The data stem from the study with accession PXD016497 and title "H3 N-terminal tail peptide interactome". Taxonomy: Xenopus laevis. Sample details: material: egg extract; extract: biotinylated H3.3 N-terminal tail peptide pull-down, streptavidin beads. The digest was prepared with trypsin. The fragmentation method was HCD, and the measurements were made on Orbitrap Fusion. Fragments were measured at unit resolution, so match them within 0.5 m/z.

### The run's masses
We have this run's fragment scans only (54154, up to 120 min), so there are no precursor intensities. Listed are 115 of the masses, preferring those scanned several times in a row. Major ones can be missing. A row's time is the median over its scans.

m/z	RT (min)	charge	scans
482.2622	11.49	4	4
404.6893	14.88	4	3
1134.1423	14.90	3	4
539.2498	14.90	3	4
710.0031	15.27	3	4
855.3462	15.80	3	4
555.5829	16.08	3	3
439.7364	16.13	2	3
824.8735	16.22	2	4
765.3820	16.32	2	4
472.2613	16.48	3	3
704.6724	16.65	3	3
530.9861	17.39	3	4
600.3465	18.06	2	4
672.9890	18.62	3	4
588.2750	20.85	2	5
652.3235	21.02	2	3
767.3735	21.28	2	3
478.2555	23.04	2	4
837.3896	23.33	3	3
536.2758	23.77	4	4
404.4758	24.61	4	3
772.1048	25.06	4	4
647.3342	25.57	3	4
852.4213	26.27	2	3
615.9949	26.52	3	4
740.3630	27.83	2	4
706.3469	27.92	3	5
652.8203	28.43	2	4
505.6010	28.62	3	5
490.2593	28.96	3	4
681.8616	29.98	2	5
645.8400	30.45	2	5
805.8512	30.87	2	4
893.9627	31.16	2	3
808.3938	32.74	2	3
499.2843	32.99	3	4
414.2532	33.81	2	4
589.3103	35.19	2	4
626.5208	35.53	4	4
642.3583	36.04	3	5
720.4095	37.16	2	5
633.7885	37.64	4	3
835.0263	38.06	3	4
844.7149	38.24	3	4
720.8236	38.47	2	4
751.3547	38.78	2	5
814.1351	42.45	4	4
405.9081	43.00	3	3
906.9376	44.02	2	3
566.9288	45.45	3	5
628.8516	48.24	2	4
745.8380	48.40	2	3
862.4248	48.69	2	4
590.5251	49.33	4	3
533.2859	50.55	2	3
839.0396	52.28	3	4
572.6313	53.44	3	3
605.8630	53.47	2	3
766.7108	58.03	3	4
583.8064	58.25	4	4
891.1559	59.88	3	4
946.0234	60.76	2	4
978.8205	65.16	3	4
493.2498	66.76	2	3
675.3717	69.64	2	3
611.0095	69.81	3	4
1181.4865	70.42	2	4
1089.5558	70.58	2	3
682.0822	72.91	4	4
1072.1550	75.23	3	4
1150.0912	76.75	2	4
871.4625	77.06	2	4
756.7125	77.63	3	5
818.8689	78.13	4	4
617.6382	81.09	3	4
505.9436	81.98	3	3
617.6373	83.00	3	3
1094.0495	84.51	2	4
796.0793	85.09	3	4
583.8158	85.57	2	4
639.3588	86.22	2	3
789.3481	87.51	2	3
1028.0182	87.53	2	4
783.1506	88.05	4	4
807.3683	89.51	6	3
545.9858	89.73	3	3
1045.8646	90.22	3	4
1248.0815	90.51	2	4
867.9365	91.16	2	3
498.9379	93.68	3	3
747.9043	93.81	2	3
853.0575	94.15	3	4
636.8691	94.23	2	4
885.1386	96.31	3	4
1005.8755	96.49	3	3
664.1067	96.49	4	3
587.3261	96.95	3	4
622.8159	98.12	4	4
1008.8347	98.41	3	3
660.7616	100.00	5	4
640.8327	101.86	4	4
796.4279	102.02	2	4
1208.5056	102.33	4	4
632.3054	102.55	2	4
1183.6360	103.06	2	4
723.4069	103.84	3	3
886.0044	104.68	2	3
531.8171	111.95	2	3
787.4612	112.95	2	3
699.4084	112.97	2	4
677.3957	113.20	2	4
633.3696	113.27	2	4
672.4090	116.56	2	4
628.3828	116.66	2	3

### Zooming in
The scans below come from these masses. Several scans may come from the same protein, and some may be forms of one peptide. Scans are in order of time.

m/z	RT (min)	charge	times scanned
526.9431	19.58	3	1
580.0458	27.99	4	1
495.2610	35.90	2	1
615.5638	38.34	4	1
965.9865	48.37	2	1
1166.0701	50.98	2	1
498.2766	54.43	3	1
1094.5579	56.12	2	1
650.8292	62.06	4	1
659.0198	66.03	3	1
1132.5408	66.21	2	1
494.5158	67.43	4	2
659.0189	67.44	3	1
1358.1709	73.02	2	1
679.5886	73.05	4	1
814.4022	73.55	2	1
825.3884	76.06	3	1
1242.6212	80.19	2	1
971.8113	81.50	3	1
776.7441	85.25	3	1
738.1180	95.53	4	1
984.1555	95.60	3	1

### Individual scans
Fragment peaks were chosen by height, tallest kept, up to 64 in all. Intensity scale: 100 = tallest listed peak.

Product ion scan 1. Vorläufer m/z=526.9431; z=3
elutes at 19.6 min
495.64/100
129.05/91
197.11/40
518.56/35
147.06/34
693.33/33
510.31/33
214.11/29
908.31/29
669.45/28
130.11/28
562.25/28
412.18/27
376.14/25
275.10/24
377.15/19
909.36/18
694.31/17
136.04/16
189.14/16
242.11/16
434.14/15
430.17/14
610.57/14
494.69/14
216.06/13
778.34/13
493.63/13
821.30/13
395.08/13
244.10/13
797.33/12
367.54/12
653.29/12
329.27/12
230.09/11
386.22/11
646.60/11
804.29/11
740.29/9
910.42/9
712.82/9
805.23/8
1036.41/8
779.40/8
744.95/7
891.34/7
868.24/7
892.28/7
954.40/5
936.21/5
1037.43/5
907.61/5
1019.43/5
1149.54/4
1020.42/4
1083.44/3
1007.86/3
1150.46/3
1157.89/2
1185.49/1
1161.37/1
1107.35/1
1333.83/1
Possible peptides:
  QISTLQSQMADTKK - 95%
From: a variant or close relative of Myosin-9 (myh9.L, O93522)
Peak assignments: y1 = 147.06 | y2 = 275.10 | y3 = 376.14 | y5 = 562.25 | y6 = 693.33 | y7 = 821.30 | y8 = 908.31 | y9 = 1036.41 | y9 2+ = 518.56 | y10 = 1149.54 | y12 2+ = 669.45 | b2 = 242.11 | b3 = 329.27 | b4 = 430.17 | y1-H2O = 129.05 | y7-NH3 = 804.29 | y8-NH3 = 891.34 | y9-NH3 = 1019.43 | b4-H2O = 412.18 | b7-H2O = 740.29 | b11-H2O = 1185.49 | a2 = 214.11 | b6-H2O or b12 2+ = 653.29 | y6 M+1 = 694.31 | y8 M+1 = 909.36 | y9 M+1 = 1037.43 | y10 M+1 = 1150.46

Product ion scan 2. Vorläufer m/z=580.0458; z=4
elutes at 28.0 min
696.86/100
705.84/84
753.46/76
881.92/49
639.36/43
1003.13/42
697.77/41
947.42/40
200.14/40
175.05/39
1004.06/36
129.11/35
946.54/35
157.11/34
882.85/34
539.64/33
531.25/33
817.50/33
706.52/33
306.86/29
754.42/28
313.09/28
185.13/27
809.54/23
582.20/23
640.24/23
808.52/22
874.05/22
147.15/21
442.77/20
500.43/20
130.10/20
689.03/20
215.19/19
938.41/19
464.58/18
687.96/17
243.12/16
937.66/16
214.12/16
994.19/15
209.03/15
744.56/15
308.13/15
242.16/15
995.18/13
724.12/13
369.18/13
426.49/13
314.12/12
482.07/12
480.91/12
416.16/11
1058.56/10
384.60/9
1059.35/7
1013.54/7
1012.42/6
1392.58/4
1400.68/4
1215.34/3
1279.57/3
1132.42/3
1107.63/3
Possible peptides:
  IAQLEEQLDSETKERQNASK - 99%
From: a variant or close relative of Myosin-9 (myh9.L, O93522)
Peak assignments: y1 = 147.15 | y8 2+ = 480.91 | y9 2+ = 531.25 | y11 2+ = 639.36 | y12 = 1392.58 | y12 2+ = 696.86 | y13 2+ = 753.46 | y14 2+ = 817.50 | y15 2+ = 881.92 | y16 2+ = 946.54 | y17 2+ = 1003.13 | b2 = 185.13 | b3 = 313.09 | y1-H2O = 129.11 | y12-H2O 2+ = 687.96 | y13-H2O 2+ = 744.56 | y16-H2O 2+ = 937.66 | y17-H2O 2+ = 994.19 | a2 = 157.11 | a9 = 1012.42 | b4 or y11 3+ = 426.49

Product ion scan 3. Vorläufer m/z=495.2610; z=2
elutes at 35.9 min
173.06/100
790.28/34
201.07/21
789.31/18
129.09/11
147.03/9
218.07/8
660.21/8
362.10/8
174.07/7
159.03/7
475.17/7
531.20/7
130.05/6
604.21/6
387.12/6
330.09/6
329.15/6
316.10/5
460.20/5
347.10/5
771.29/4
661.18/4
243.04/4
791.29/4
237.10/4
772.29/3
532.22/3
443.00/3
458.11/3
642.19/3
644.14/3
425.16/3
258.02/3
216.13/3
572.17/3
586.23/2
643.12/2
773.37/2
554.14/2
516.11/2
Possible peptides:
  SLEEALEAK - 99%
From: a variant or close relative of Myosin-9 (myh9.L, O93522)
Peak assignments: y1 = 147.03 | y2 = 218.07 | y3 = 347.10 | y4 = 460.20 | y5 = 531.20 | y6 = 660.21 | y7 = 789.31 | b2 = 201.07 | y1-H2O = 129.09 | y3-H2O = 329.15 | y6-H2O = 642.19 | y7-H2O = 771.29 | a2 = 173.06 | y6 M+1 = 661.18

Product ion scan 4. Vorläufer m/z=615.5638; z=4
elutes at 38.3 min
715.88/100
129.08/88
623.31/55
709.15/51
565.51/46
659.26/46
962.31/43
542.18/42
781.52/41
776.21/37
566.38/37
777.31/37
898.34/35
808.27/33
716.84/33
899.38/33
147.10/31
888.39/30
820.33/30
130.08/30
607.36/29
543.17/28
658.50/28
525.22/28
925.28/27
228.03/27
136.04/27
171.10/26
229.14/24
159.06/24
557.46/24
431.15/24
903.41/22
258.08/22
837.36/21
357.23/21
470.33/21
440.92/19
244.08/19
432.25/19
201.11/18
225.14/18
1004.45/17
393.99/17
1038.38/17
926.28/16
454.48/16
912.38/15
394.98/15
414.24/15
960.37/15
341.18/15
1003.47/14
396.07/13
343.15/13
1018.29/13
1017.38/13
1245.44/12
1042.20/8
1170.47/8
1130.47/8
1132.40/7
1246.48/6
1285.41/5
Possible peptides:
  KATLQIDQMNADLNAERSNAQK - 99%
From: a variant or close relative of Myosin-9 (myh9.L, O93522)
Peak assignments: y1 = 147.10 | y8 = 903.41 | y9 = 1017.38 | y11 = 1245.44 | y11 2+ = 623.31 | y12 2+ = 659.26 | y13 2+ = 715.88 | y14 2+ = 781.52 | b4 = 414.24 | b5 = 542.18 | b8 = 898.34 | y1-H2O = 129.08 | y2-NH3 = 258.08 | b5-NH3 = 525.22 | y11 M+1 = 1246.48

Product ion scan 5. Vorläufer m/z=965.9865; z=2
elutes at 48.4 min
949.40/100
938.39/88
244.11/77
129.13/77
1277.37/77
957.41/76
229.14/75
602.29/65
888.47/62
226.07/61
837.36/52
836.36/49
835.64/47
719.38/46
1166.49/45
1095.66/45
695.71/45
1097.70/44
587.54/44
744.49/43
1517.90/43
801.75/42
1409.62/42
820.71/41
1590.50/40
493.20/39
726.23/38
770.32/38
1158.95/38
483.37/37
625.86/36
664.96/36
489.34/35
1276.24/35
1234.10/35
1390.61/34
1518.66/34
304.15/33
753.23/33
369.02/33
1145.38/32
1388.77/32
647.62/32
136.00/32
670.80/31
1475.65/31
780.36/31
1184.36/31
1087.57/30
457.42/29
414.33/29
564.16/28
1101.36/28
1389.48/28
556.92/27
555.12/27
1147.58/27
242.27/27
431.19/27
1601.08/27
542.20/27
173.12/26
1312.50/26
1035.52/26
Relative to scan 4, the neutral mass is about 528.27 Da lighter. Recurring here: scan 4's b4 and b5. Shifted by that mass: that scan's y9 to 489.34 (y4 here).
Possible peptides:
  KATLQIDQMNADLNAER - 90%
From: a variant or close relative of Myosin-9 (myh9.L, O93522)
Peak assignments: y2 = 304.15 | y4 = 489.34 | y5 = 602.29 | y12 = 1389.48 | y13 = 1517.90 | b4 = 414.33 | b5 = 542.20 | b7 = 770.32 | b12-NH3 = 1312.50 | precursor-H2O 2+ = 957.41

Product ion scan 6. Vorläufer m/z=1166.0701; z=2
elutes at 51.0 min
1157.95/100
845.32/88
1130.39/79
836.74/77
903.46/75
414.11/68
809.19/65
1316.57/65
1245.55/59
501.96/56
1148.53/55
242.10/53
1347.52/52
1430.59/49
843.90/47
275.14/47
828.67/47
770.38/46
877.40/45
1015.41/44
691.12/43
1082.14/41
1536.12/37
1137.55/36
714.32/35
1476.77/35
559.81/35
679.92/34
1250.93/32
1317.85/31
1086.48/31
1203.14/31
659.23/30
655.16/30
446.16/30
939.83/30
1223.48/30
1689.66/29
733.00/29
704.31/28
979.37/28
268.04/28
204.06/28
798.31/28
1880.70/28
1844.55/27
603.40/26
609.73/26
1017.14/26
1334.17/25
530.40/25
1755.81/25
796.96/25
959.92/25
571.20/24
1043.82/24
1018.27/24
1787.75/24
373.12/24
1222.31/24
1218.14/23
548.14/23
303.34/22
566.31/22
Against scan 4, this peptide measures about 128.10 Da lighter. Shared peaks include that scan's y8, y11 and y12 2+. Moved by the same mass: scan 4's b5 to 414.11 (b4 here), b8 to 770.38 (b7 here).
Possible peptides:
  ATLQIDQMNADLNAERSNAQK - 99%
From: a variant or close relative of Myosin-9 (myh9.L, O93522)
Peak assignments: y2 = 275.14 | y8 = 903.46 | y11 = 1245.55 | y12 = 1316.57 | y12 2+ = 659.23 | y13 = 1430.59 | y15 = 1689.66 | y15 2+ = 845.32 | y17 2+ = 959.92 | b4 = 414.11 | b7 = 770.38 | b9 = 1015.41 | b10 = 1086.48 | y16-NH3 = 1787.75 | b3-H2O = 268.04 | y10 or y20 2+ = 1130.39 | precursor-NH3 2+ = 1157.95

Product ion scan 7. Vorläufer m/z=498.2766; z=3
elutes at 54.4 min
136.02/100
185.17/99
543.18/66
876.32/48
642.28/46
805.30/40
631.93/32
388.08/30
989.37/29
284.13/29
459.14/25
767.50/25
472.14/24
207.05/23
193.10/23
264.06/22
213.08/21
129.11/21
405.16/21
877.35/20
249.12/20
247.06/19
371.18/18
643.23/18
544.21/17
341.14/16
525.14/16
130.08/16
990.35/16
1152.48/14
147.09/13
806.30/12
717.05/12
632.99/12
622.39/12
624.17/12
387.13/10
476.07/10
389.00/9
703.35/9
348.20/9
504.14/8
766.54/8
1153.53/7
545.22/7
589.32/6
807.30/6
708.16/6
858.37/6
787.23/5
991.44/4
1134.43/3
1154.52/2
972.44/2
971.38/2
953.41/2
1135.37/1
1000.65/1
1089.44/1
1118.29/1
Possible peptides:
  VIQYLAYVATSHK - 99%
From: Myosin-9 (myh9.L, O93522)
Peak assignments: y1 = 147.09 | y2 = 284.13 | y3 = 371.18 | y4 = 472.14 | y5 = 543.18 | y6 = 642.28 | y7 = 805.30 | y8 = 876.32 | y9 = 989.37 | y10 = 1152.48 | b2 = 213.08 | b3 = 341.14 | b4 = 504.14 | y5-H2O = 525.14 | y7-H2O = 787.23 | y8-H2O = 858.37 | y9-NH3 = 972.44 | y10-H2O = 1134.43 | y11-H2O 2+ = 631.93 | a2 = 185.17 | a5 = 589.32 | immonium Y = 136.02 | y5 M+1 = 544.21 | y6 M+1 = 643.23 | y7 M+1 = 806.30 | y8 M+1 = 877.35 | y9 M+1 = 990.35 | y10-H2O M+1 = 1135.37 | y10 M+1 = 1153.53

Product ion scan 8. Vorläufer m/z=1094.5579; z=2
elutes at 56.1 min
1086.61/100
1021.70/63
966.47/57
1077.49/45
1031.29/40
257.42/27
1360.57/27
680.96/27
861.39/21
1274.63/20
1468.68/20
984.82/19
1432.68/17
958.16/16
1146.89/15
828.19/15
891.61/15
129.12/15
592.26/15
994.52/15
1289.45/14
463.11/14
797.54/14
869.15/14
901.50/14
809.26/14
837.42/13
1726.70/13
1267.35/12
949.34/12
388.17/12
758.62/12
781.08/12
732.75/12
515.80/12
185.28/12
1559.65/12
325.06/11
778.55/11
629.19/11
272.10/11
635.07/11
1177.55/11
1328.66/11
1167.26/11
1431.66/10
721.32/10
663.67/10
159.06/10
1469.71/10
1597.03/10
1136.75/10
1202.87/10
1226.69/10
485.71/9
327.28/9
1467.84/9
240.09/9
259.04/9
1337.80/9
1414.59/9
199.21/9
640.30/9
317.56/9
Possible peptides:
  KEEELQAALARVEEESTQK - 99%
From: a variant or close relative of Myosin-9 (myh9.L, O93522)
Peak assignments: y4 = 463.11 | y5 = 592.26 | y6 = 721.32 | y8 = 949.34 | y11 = 1289.45 | y12 = 1360.57 | y12 2+ = 680.96 | y13 = 1431.66 | y14 = 1559.65 | y16 2+ = 901.50 | y17 2+ = 966.47 | b5 = 629.19 | b7 = 828.19 | b13 = 1467.84 | y13-NH3 = 1414.59 | b2-H2O = 240.09 | b9-H2O = 994.52 | b18 2+ or y18-H2O 2+ = 1021.70

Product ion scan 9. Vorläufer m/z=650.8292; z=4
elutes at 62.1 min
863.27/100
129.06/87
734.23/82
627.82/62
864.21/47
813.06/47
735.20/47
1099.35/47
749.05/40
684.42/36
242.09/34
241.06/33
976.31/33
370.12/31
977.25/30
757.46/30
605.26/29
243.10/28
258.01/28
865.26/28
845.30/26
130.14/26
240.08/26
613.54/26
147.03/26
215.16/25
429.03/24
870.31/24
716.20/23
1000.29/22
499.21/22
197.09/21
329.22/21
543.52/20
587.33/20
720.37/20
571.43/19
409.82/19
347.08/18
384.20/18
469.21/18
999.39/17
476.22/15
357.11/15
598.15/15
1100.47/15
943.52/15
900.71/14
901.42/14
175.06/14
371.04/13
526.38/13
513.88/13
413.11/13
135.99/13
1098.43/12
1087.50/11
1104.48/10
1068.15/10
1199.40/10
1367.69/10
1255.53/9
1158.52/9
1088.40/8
Possible peptides:
  LKQVEDEKNGLLEQLEEEEEAK - 99%
From: a variant or close relative of Myosin-9 (myh9.L, O93522)
Peak assignments: y1 = 147.03 | y3 = 347.08 | y4 = 476.22 | y5 = 605.26 | y6 = 734.23 | y7 = 863.27 | y8 = 976.31 | y9 = 1104.48 | b2 = 242.09 | b3 = 370.12 | b4 = 469.21 | b5 = 598.15 | b6 2+ = 357.11 | b10 2+ = 571.43 | b11 2+ = 627.82 | b12 = 1367.69 | b12 2+ = 684.42 | b13 2+ = 749.05 | b14 2+ = 813.06 | y1-H2O = 129.06 | y6-H2O = 716.20 | y7-H2O = 845.30 | y6 M+1 = 735.20 | y7 M+1 = 864.21

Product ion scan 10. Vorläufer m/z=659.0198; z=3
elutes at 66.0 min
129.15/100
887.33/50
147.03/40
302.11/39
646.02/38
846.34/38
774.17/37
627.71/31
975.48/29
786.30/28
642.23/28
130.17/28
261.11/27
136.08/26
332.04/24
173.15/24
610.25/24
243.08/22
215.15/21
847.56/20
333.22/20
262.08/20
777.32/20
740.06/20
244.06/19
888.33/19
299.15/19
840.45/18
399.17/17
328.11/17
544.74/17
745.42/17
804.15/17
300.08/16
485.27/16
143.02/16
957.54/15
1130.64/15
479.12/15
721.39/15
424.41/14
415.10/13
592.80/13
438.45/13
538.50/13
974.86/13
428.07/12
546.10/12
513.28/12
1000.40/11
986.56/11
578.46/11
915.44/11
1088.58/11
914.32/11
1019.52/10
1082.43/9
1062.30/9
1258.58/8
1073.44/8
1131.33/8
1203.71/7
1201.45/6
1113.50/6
Possible peptides:
  KMDENVGLLETVEELKK - 99%
From: a variant or close relative of Myosin-9 (myh9.L, O93522)
Peak assignments: y1 = 147.03 | y6 = 745.42 | y7 = 846.34 | y8 = 975.48 | y9 = 1088.58 | y9 2+ = 544.74 | y10 = 1201.45 | y11 = 1258.58 | b7 = 774.17 | b8 = 887.33 | b9 = 1000.40 | b8 M+1 = 888.33

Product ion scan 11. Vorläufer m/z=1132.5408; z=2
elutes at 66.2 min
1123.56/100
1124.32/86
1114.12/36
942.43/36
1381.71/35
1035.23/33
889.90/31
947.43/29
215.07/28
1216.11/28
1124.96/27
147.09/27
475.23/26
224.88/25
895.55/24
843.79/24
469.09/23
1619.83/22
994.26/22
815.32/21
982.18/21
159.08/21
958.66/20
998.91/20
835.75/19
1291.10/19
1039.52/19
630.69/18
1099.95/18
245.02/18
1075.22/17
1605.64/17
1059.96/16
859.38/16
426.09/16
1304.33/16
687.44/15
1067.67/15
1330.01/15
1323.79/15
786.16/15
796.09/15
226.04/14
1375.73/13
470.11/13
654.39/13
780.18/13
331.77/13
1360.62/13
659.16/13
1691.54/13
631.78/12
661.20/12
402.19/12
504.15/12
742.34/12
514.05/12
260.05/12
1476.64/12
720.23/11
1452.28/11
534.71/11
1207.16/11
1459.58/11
Possible peptides:
  ELEDATETAEAMNREVNTLK - 99%
From: a variant or close relative of Myosin-9 (myh9.L, O93522)
Peak assignments: y1 = 147.09 | y2 = 260.05 | y4 = 475.23 | y7 = 859.38 | y12 = 1375.73 | y13 = 1476.64 | y14 = 1605.64 | y16 2+ = 889.90 | b6 = 659.16 | b16 2+ = 895.55 | b4-H2O = 469.09 | b9-H2O = 942.43 | a2 = 215.07 | precursor-H2O 2+ = 1123.56

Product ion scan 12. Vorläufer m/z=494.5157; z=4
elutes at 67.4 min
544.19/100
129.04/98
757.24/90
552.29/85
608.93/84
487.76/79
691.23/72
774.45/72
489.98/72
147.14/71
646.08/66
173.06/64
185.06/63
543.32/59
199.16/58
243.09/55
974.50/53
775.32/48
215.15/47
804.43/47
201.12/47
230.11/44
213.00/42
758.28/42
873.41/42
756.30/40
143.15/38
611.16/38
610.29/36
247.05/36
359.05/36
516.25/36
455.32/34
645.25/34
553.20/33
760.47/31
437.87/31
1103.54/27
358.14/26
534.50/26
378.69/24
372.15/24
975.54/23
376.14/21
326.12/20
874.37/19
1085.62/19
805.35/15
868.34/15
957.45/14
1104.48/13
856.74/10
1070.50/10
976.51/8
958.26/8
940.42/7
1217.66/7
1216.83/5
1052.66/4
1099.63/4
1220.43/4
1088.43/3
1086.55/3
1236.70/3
Possible peptides:
  MDENVGLLETVEELKKK - 99%
From: a variant or close relative of Myosin-9 (myh9.L, O93522)
Peak assignments: y1 = 147.14 | y4 = 516.25 | y5 = 645.25 | y6 = 774.45 | y7 = 873.41 | y8 = 974.50 | y8 2+ = 487.76 | y9 = 1103.54 | y10 = 1216.83 | y10 2+ = 608.93 | b2 = 247.05 | b3 = 376.14 | b6 = 646.08 | y1-H2O = 129.04 | y8-NH3 = 957.45 | y9-H2O = 1085.62 | b3-H2O = 358.14 | y7 M+1 = 874.37 | y8-NH3 M+1 = 958.26 | y8 M+1 = 975.54 | y9 M+1 = 1104.48

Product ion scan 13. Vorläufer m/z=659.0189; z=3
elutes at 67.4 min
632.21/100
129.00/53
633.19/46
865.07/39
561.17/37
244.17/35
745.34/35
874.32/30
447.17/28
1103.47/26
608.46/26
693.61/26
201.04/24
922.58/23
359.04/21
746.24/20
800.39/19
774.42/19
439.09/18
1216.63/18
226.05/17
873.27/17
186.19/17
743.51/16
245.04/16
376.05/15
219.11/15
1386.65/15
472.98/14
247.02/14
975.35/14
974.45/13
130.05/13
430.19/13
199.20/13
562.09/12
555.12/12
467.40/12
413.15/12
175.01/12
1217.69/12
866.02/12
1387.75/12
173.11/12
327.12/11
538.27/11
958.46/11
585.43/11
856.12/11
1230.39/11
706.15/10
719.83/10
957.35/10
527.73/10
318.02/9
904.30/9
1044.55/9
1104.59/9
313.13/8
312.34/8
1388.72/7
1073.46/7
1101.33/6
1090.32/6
The same neutral mass as scan 12, at another charge and at about the same time. Shared peaks include scan 12's b2, b3, y6, y7, y8, y9 and y10.
Possible peptides:
  MDENVGLLETVEELKKK - 99%
From: a variant or close relative of Myosin-9 (myh9.L, O93522)
Peak assignments: y6 = 774.42 | y7 = 873.27 | y8 = 974.45 | y9 = 1103.47 | y10 = 1216.63 | y12 = 1386.65 | y13 2+ = 743.51 | y14 2+ = 800.39 | y15 2+ = 865.07 | y16 2+ = 922.58 | b2 = 247.02 | b3 = 376.05 | y1-H2O = 129.00 | b4-NH3 = 472.98 | a2 = 219.11 | a5 = 561.17 | y9 M+1 = 1104.59 | y10 M+1 = 1217.69 | y12 M+1 = 1387.75

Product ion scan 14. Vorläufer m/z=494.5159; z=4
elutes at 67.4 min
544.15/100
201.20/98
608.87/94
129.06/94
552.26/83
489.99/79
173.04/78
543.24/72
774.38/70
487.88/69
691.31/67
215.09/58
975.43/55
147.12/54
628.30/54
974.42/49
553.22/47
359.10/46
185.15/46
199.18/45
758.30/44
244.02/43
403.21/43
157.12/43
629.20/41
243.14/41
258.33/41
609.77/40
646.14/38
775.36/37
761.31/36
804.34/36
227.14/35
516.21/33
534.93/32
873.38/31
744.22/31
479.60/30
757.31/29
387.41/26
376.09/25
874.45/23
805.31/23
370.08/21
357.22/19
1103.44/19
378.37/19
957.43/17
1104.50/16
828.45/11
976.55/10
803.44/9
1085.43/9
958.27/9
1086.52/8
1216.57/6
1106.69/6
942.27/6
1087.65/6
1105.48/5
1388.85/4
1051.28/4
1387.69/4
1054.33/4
The same neutral mass as scan 13, at another charge and at about the same time. The peaks in common include that scan's b3, y6, y7, y8, y9 and y10.
Possible peptides:
  MDENVGLLETVEELKKK - 99%
From: a variant or close relative of Myosin-9 (myh9.L, O93522)
Peak assignments: y1 = 147.12 | y3 = 403.21 | y4 = 516.21 | y6 = 774.38 | y7 = 873.38 | y8 = 974.42 | y8 2+ = 487.88 | y9 = 1103.44 | y10 = 1216.57 | y10 2+ = 608.87 | b3 = 376.09 | b6 = 646.14 | y1-H2O = 129.06 | y6-NH3 = 757.31 | y8-NH3 = 957.43 | b10-NH3 or y9-H2O = 1085.43 | y6 M+1 = 775.36 | y8-NH3 M+1 = 958.27 | y9 M+1 = 1104.50

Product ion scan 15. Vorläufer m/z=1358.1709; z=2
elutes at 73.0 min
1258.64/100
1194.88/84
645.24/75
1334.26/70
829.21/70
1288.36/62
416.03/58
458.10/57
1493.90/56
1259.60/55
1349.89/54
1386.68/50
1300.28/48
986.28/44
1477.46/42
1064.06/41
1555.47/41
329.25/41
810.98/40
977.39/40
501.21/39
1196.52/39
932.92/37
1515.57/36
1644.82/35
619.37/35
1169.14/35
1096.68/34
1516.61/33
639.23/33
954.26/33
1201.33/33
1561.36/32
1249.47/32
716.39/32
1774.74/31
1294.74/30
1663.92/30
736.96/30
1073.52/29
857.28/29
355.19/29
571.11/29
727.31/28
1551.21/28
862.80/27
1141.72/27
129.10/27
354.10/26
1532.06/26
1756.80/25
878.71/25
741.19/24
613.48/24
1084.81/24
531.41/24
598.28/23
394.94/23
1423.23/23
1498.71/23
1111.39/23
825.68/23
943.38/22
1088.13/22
Possible peptides:
  ISQLEEELEEEQGNTELVNDRLK - 99%
From: a variant or close relative of Myosin-9 (myh9.L, O93522)
Peak assignments: y3 = 416.03 | y4 = 531.41 | y5 = 645.24 | y7 = 857.28 | y8 = 986.28 | y10 = 1201.33 | y11 = 1258.64 | y12 = 1386.68 | y13 = 1515.57 | y14 = 1644.82 | b3 = 329.25 | b5 = 571.11 | b7 = 829.21 | y1-H2O = 129.10 | y6-NH3 = 727.31 | y13-NH3 = 1498.71 | y15-NH3 = 1756.80 | precursor-NH3 2+ = 1349.89 | y11 M+1 = 1259.60 | y13 M+1 = 1516.61

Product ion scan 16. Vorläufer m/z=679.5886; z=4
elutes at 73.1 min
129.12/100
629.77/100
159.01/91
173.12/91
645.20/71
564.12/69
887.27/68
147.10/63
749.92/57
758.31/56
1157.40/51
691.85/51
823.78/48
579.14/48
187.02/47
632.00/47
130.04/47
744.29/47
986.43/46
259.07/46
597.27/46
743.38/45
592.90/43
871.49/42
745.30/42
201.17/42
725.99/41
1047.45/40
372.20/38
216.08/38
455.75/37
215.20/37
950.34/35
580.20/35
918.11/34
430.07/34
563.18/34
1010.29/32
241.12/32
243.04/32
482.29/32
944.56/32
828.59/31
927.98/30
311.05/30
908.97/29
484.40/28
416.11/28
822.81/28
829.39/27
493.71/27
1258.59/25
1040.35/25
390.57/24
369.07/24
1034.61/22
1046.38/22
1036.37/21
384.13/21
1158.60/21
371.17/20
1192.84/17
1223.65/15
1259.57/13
The same neutral mass as scan 15, in a different charge state and at about the same time. Recurring here: that scan's y3, y5, y8 and y11.
Possible peptides:
  ISQLEEELEEEQGNTELVNDRLK - 99%
From: a variant or close relative of Myosin-9 (myh9.L, O93522)
Peak assignments: y1 = 147.10 | y3 = 416.11 | y5 = 645.20 | y6 = 744.29 | y8 = 986.43 | y8 2+ = 493.71 | y11 = 1258.59 | y14 2+ = 822.81 | y15 2+ = 887.27 | b2 = 201.17 | b18 2+ = 1036.37 | b3-H2O = 311.05 | a2 = 173.12 | y11 2+ or y16 3+ = 629.77 | y13 2+ or b13 2+ = 758.31 | y11 M+1 = 1259.57

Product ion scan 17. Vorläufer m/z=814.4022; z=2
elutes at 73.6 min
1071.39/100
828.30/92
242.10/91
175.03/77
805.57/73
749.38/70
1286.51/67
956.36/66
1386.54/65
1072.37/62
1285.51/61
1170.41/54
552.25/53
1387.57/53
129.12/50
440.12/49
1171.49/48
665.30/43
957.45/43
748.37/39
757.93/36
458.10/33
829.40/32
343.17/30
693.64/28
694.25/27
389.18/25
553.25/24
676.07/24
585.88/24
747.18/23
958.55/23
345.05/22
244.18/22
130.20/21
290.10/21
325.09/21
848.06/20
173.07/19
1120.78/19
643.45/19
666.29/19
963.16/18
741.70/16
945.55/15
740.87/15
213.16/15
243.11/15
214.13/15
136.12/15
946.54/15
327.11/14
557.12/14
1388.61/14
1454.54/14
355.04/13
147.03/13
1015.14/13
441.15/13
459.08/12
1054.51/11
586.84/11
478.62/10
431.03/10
Possible peptides:
  (+42.01)-AQTDVDKYLYVDR - 99%
From: Myosin-9 (myh9.L, O93522)
Peak assignments: y1 = 175.03 | y2 = 290.10 | y3 = 389.18 | y4 = 552.25 | y5 = 665.30 | y6 = 828.30 | y7 = 956.36 | y7 2+ = 478.62 | y8 = 1071.39 | y9 = 1170.41 | y9 2+ = 585.88 | y10 = 1285.51 | y10 2+ = 643.45 | y11 = 1386.54 | y12 2+ = 757.93 | b2 = 242.10 | b3 = 343.17 | b4 = 458.10 | b5 = 557.12 | b8 = 963.16 | y8-NH3 = 1054.51 | b3-H2O = 325.09 | b4-H2O = 440.12 | precursor-H2O 2+ = 805.57 | immonium Y = 136.12 | b4 M+1 = 459.08 | y4 M+1 = 553.25 | y5 M+1 = 666.29 | y6 M+1 = 829.40 | y7 M+1 = 957.45 | y8 M+1 = 1072.37 | y9 M+1 = 1171.49 | y11 M+1 = 1387.57

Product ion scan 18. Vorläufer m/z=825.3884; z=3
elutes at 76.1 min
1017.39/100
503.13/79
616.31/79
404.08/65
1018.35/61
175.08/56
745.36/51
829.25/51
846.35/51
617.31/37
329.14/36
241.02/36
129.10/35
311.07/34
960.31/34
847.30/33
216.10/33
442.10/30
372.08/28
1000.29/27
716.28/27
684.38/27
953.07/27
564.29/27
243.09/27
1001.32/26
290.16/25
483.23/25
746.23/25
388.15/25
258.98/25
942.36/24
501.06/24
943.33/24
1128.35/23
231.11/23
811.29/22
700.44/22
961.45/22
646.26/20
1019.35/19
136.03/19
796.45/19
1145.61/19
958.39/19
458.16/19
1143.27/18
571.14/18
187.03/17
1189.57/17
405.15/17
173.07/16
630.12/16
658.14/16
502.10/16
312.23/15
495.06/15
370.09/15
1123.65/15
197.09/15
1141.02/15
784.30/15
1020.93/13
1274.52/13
Compared with scan 16, the neutral mass is about 241.18 Da lighter. Moved by the same mass: scan 16's y3 to 175.08 (y1 here), y5 to 404.08 (y3 here), y6 to 503.13 (y4 here), y8 to 745.36 (y6 here), y11 to 1017.39 (y9 here).
Possible peptides:
  ISQLEEELEEEQGNTELVNDR - 99%
From: a variant or close relative of Myosin-9 (myh9.L, O93522)
Peak assignments: y1 = 175.08 | y2 = 290.16 | y3 = 404.08 | y4 = 503.13 | y5 = 616.31 | y6 = 745.36 | y7 = 846.35 | y8 = 960.31 | y9 = 1017.39 | y10 = 1145.61 | y11 = 1274.52 | b3 = 329.14 | b4 = 442.10 | b5 = 571.14 | b6 = 700.44 | b7 = 829.25 | b8 = 942.36 | y9-NH3 = 1000.29 | y10-H2O 2+ = 564.29 | b3-H2O = 311.07 | b7-H2O = 811.29 | a2 = 173.07 | y3 M+1 = 405.15 | y5 M+1 = 617.31 | y6 M+1 = 746.23 | y7 M+1 = 847.30 | y8 M+1 = 961.45 | y9 M+1 = 1018.35

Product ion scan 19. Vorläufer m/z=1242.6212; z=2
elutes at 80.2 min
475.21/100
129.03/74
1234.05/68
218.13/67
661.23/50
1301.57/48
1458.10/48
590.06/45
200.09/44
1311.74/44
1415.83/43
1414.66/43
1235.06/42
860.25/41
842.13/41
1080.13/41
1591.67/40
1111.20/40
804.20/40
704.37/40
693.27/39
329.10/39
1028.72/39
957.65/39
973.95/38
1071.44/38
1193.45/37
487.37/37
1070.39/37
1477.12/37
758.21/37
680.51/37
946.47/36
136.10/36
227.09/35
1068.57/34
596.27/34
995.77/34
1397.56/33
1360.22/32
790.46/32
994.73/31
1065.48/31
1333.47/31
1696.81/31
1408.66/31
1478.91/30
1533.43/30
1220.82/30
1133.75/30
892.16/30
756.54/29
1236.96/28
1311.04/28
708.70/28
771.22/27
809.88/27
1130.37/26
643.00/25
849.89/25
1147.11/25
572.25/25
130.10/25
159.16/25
Possible peptides:
  YLYVDRNYVNNPLAQADWAAK - 90%
From: a variant or close relative of Myosin-9 (myh9.L, O93522)
Peak assignments: y2 = 218.13 | y4 = 475.21 | y6 = 661.23 | y8 = 860.25 | y13 = 1397.56 | y17 2+ = 973.95 | b11 = 1414.66 | b12 2+ = 756.54 | y1-H2O = 129.03 | y2-H2O = 200.09 | y5-H2O = 572.25 | y10 or b8-NH3 = 1070.39 | immonium W = 159.16 | b11 M+1 = 1415.83

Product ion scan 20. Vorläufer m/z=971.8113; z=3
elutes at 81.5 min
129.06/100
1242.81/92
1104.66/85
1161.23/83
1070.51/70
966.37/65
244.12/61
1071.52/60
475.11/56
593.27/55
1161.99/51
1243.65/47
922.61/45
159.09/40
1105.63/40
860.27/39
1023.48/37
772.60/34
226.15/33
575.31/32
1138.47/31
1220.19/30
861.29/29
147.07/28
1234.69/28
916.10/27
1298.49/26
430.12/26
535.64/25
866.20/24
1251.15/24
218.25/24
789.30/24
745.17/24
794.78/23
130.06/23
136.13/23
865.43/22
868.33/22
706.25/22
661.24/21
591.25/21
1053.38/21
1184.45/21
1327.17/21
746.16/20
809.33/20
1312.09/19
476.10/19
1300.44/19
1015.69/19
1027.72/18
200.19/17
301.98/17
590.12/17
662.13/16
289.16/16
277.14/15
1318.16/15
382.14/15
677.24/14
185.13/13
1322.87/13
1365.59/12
Compared with scan 19, the neutral mass is about 429.18 Da heavier. The peaks in common include scan 19's y2, y4, y6 and y8.
Possible peptides:
  DADKYLYVDRNYVNNPLAQADWAAK - 99%
From: a variant or close relative of Myosin-9 (myh9.L, O93522)
Peak assignments: y1 = 147.07 | y2 = 218.25 | y3 = 289.16 | y4 = 475.11 | y5 = 590.12 | y6 = 661.24 | y7 = 789.30 | y8 = 860.27 | y10 = 1070.51 | y10 2+ = 535.64 | y11 = 1184.45 | y12 = 1298.49 | y16 2+ = 916.10 | y18 2+ = 1023.48 | y19 2+ = 1104.66 | y20 2+ = 1161.23 | y21 2+ = 1242.81 | b3 = 301.98 | b4 = 430.12 | b5 = 593.27 | b6 = 706.25 | b11 2+ = 677.24 | b14 2+ = 865.43 | b15 2+ = 922.61 | b17 2+ = 1027.72 | b21 2+ = 1220.19 | y1-H2O = 129.06 | immonium Y = 136.13 | immonium W = 159.09 | y4 M+1 = 476.10 | y10 M+1 = 1071.52

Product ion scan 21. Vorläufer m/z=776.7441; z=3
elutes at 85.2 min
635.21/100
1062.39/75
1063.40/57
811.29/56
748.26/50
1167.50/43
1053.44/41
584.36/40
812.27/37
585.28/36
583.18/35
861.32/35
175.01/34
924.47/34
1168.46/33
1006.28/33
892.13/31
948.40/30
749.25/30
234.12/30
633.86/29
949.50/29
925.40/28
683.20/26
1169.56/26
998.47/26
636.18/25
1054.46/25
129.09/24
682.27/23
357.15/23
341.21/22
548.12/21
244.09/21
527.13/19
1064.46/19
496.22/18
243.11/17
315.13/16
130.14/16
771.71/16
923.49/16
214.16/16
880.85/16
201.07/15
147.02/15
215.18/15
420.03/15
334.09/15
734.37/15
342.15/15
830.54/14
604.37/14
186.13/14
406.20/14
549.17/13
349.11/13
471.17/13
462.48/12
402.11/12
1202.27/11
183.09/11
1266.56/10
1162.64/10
Possible peptides:
  ANRLQVELENVNSLLSQADSK - 99%
From: a variant or close relative of Myosin-9 (myh9.L, O93522)
Peak assignments: y1 = 147.02 | y2 = 234.12 | y3 = 349.11 | y3 2+ = 175.01 | y4 = 420.03 | y5 = 548.12 | y6 = 635.21 | y7 = 748.26 | y8 = 861.32 | y9 = 948.40 | y10 = 1062.39 | b5 = 583.18 | b6 = 682.27 | b7 = 811.29 | b7 2+ = 406.20 | b8 = 924.47 | b9 = 1053.44 | b9 2+ = 527.13 | b10 = 1167.50 | b10 2+ = 584.36 | b11 = 1266.56 | b11 2+ = 633.86 | b13 2+ = 734.37 | y4-H2O = 402.11 | y6 M+1 = 636.18 | y7 M+1 = 749.25 | b7 M+1 = 812.27 | b9 M+1 = 1054.46 | y10 M+1 = 1063.40 | b10 M+1 = 1168.46

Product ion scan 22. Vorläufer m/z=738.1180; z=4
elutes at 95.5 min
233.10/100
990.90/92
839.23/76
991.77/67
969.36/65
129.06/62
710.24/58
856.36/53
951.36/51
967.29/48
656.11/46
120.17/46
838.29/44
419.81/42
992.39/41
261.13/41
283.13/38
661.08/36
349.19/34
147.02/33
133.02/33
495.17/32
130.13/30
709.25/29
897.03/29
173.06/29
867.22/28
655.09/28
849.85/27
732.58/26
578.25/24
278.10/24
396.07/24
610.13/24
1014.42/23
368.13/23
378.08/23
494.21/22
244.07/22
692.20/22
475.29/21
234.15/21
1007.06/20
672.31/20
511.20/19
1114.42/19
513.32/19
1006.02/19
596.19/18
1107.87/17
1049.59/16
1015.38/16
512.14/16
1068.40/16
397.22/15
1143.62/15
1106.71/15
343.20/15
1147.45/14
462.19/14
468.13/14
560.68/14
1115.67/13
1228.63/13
Possible peptides:
  FLSNGHVTIPGQLDKDLFQETMEAMK - 99%
From: Myosin-9 (myh9.L, O93522)
Peak assignments: y1 = 147.02 | y2 = 278.10 | y3 = 349.19 | y6 = 710.24 | y7 = 839.23 | y8 = 967.29 | y9 = 1114.42 | y14 2+ = 849.85 | y17 2+ = 990.90 | y17 3+ = 661.08 | y19 3+ = 732.58 | y20 2+ = 1147.45 | y24 3+ = 897.03 | b2 = 261.13 | b4 = 462.19 | b6 = 656.11 | b7 2+ = 378.08 | b8 = 856.36 | b9 = 969.36 | b18 2+ = 992.39 | y1-H2O = 129.06 | y6-H2O = 692.20 | b8-H2O = 838.29 | a2 = 233.10

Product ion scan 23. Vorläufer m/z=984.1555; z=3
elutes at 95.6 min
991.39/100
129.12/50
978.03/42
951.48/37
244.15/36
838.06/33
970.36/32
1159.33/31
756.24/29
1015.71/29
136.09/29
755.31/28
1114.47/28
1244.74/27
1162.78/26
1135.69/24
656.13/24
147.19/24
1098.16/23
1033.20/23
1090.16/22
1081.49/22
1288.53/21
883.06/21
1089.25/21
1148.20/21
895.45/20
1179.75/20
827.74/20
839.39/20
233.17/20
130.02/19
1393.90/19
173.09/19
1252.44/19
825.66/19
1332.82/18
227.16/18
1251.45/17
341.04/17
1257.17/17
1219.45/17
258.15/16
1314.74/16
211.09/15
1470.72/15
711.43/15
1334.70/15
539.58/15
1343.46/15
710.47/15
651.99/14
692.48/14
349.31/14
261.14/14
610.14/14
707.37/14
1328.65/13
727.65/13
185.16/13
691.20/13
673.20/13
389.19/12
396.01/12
Possible peptides:
  FLSNGHVTIPGQLDKDLFQETMEAMK selected as M+1 - 90%
From: Myosin-9 (myh9.L, O93522)
Peak assignments: y1 = 147.19 | y3 = 349.31 | y6 = 710.47 | y7 = 839.39 | y9 = 1114.47 | y12 = 1470.72 | y17 2+ = 991.39 | y19 2+ = 1098.16 | y22 2+ = 1244.74 | b2 = 261.14 | b6 = 656.13 | b7 = 755.31 | b12 = 1251.45 | y1-H2O = 129.12 | b9-H2O = 951.48 | a2 = 233.17 | precursor-H2O 3+ = 978.03

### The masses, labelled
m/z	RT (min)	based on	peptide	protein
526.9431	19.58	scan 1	QISTLQSQMADTKK	a variant or close relative of myh9.L
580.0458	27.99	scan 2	IAQLEEQLDSETKERQNASK	a variant or close relative of myh9.L
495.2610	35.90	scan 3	SLEEALEAK	a variant or close relative of myh9.L
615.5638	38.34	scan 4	KATLQIDQMNADLNAERSNAQK	a variant or close relative of myh9.L
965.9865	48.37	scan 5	KATLQIDQMNADLNAER	a variant or close relative of myh9.L
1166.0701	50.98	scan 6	ATLQIDQMNADLNAERSNAQK	a variant or close relative of myh9.L
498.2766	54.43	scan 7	VIQYLAYVATSHK	myh9.L
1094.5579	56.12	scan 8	KEEELQAALARVEEESTQK	a variant or close relative of myh9.L
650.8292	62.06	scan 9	LKQVEDEKNGLLEQLEEEEEAK	a variant or close relative of myh9.L
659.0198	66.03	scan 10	KMDENVGLLETVEELKK	a variant or close relative of myh9.L
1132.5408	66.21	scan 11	ELEDATETAEAMNREVNTLK	a variant or close relative of myh9.L
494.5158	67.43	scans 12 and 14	MDENVGLLETVEELKKK	a variant or close relative of myh9.L
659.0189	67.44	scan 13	MDENVGLLETVEELKKK	a variant or close relative of myh9.L
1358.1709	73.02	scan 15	ISQLEEELEEEQGNTELVNDRLK	a variant or close relative of myh9.L
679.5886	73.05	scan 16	ISQLEEELEEEQGNTELVNDRLK	a variant or close relative of myh9.L
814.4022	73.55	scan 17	(+42.01)-AQTDVDKYLYVDR	myh9.L
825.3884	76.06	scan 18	ISQLEEELEEEQGNTELVNDR	a variant or close relative of myh9.L
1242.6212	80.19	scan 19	YLYVDRNYVNNPLAQADWAAK	a variant or close relative of myh9.L
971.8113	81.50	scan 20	DADKYLYVDRNYVNNPLAQADWAAK	a variant or close relative of myh9.L
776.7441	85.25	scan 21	ANRLQVELENVNSLLSQADSK	a variant or close relative of myh9.L
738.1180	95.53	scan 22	FLSNGHVTIPGQLDKDLFQETMEAMK	myh9.L
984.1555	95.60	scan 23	FLSNGHVTIPGQLDKDLFQETMEAMK selected as M+1	myh9.L

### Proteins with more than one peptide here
- Scans 1, 2, 3, 4, 5, 6, 7, 8, 9, 10, 11, 12, 13, 14, 15, 16, 17, 18, 19, 20, 21, 22 and 23: 19 peptides of Myosin-9 (myh9.L, O93522) or of its close relatives.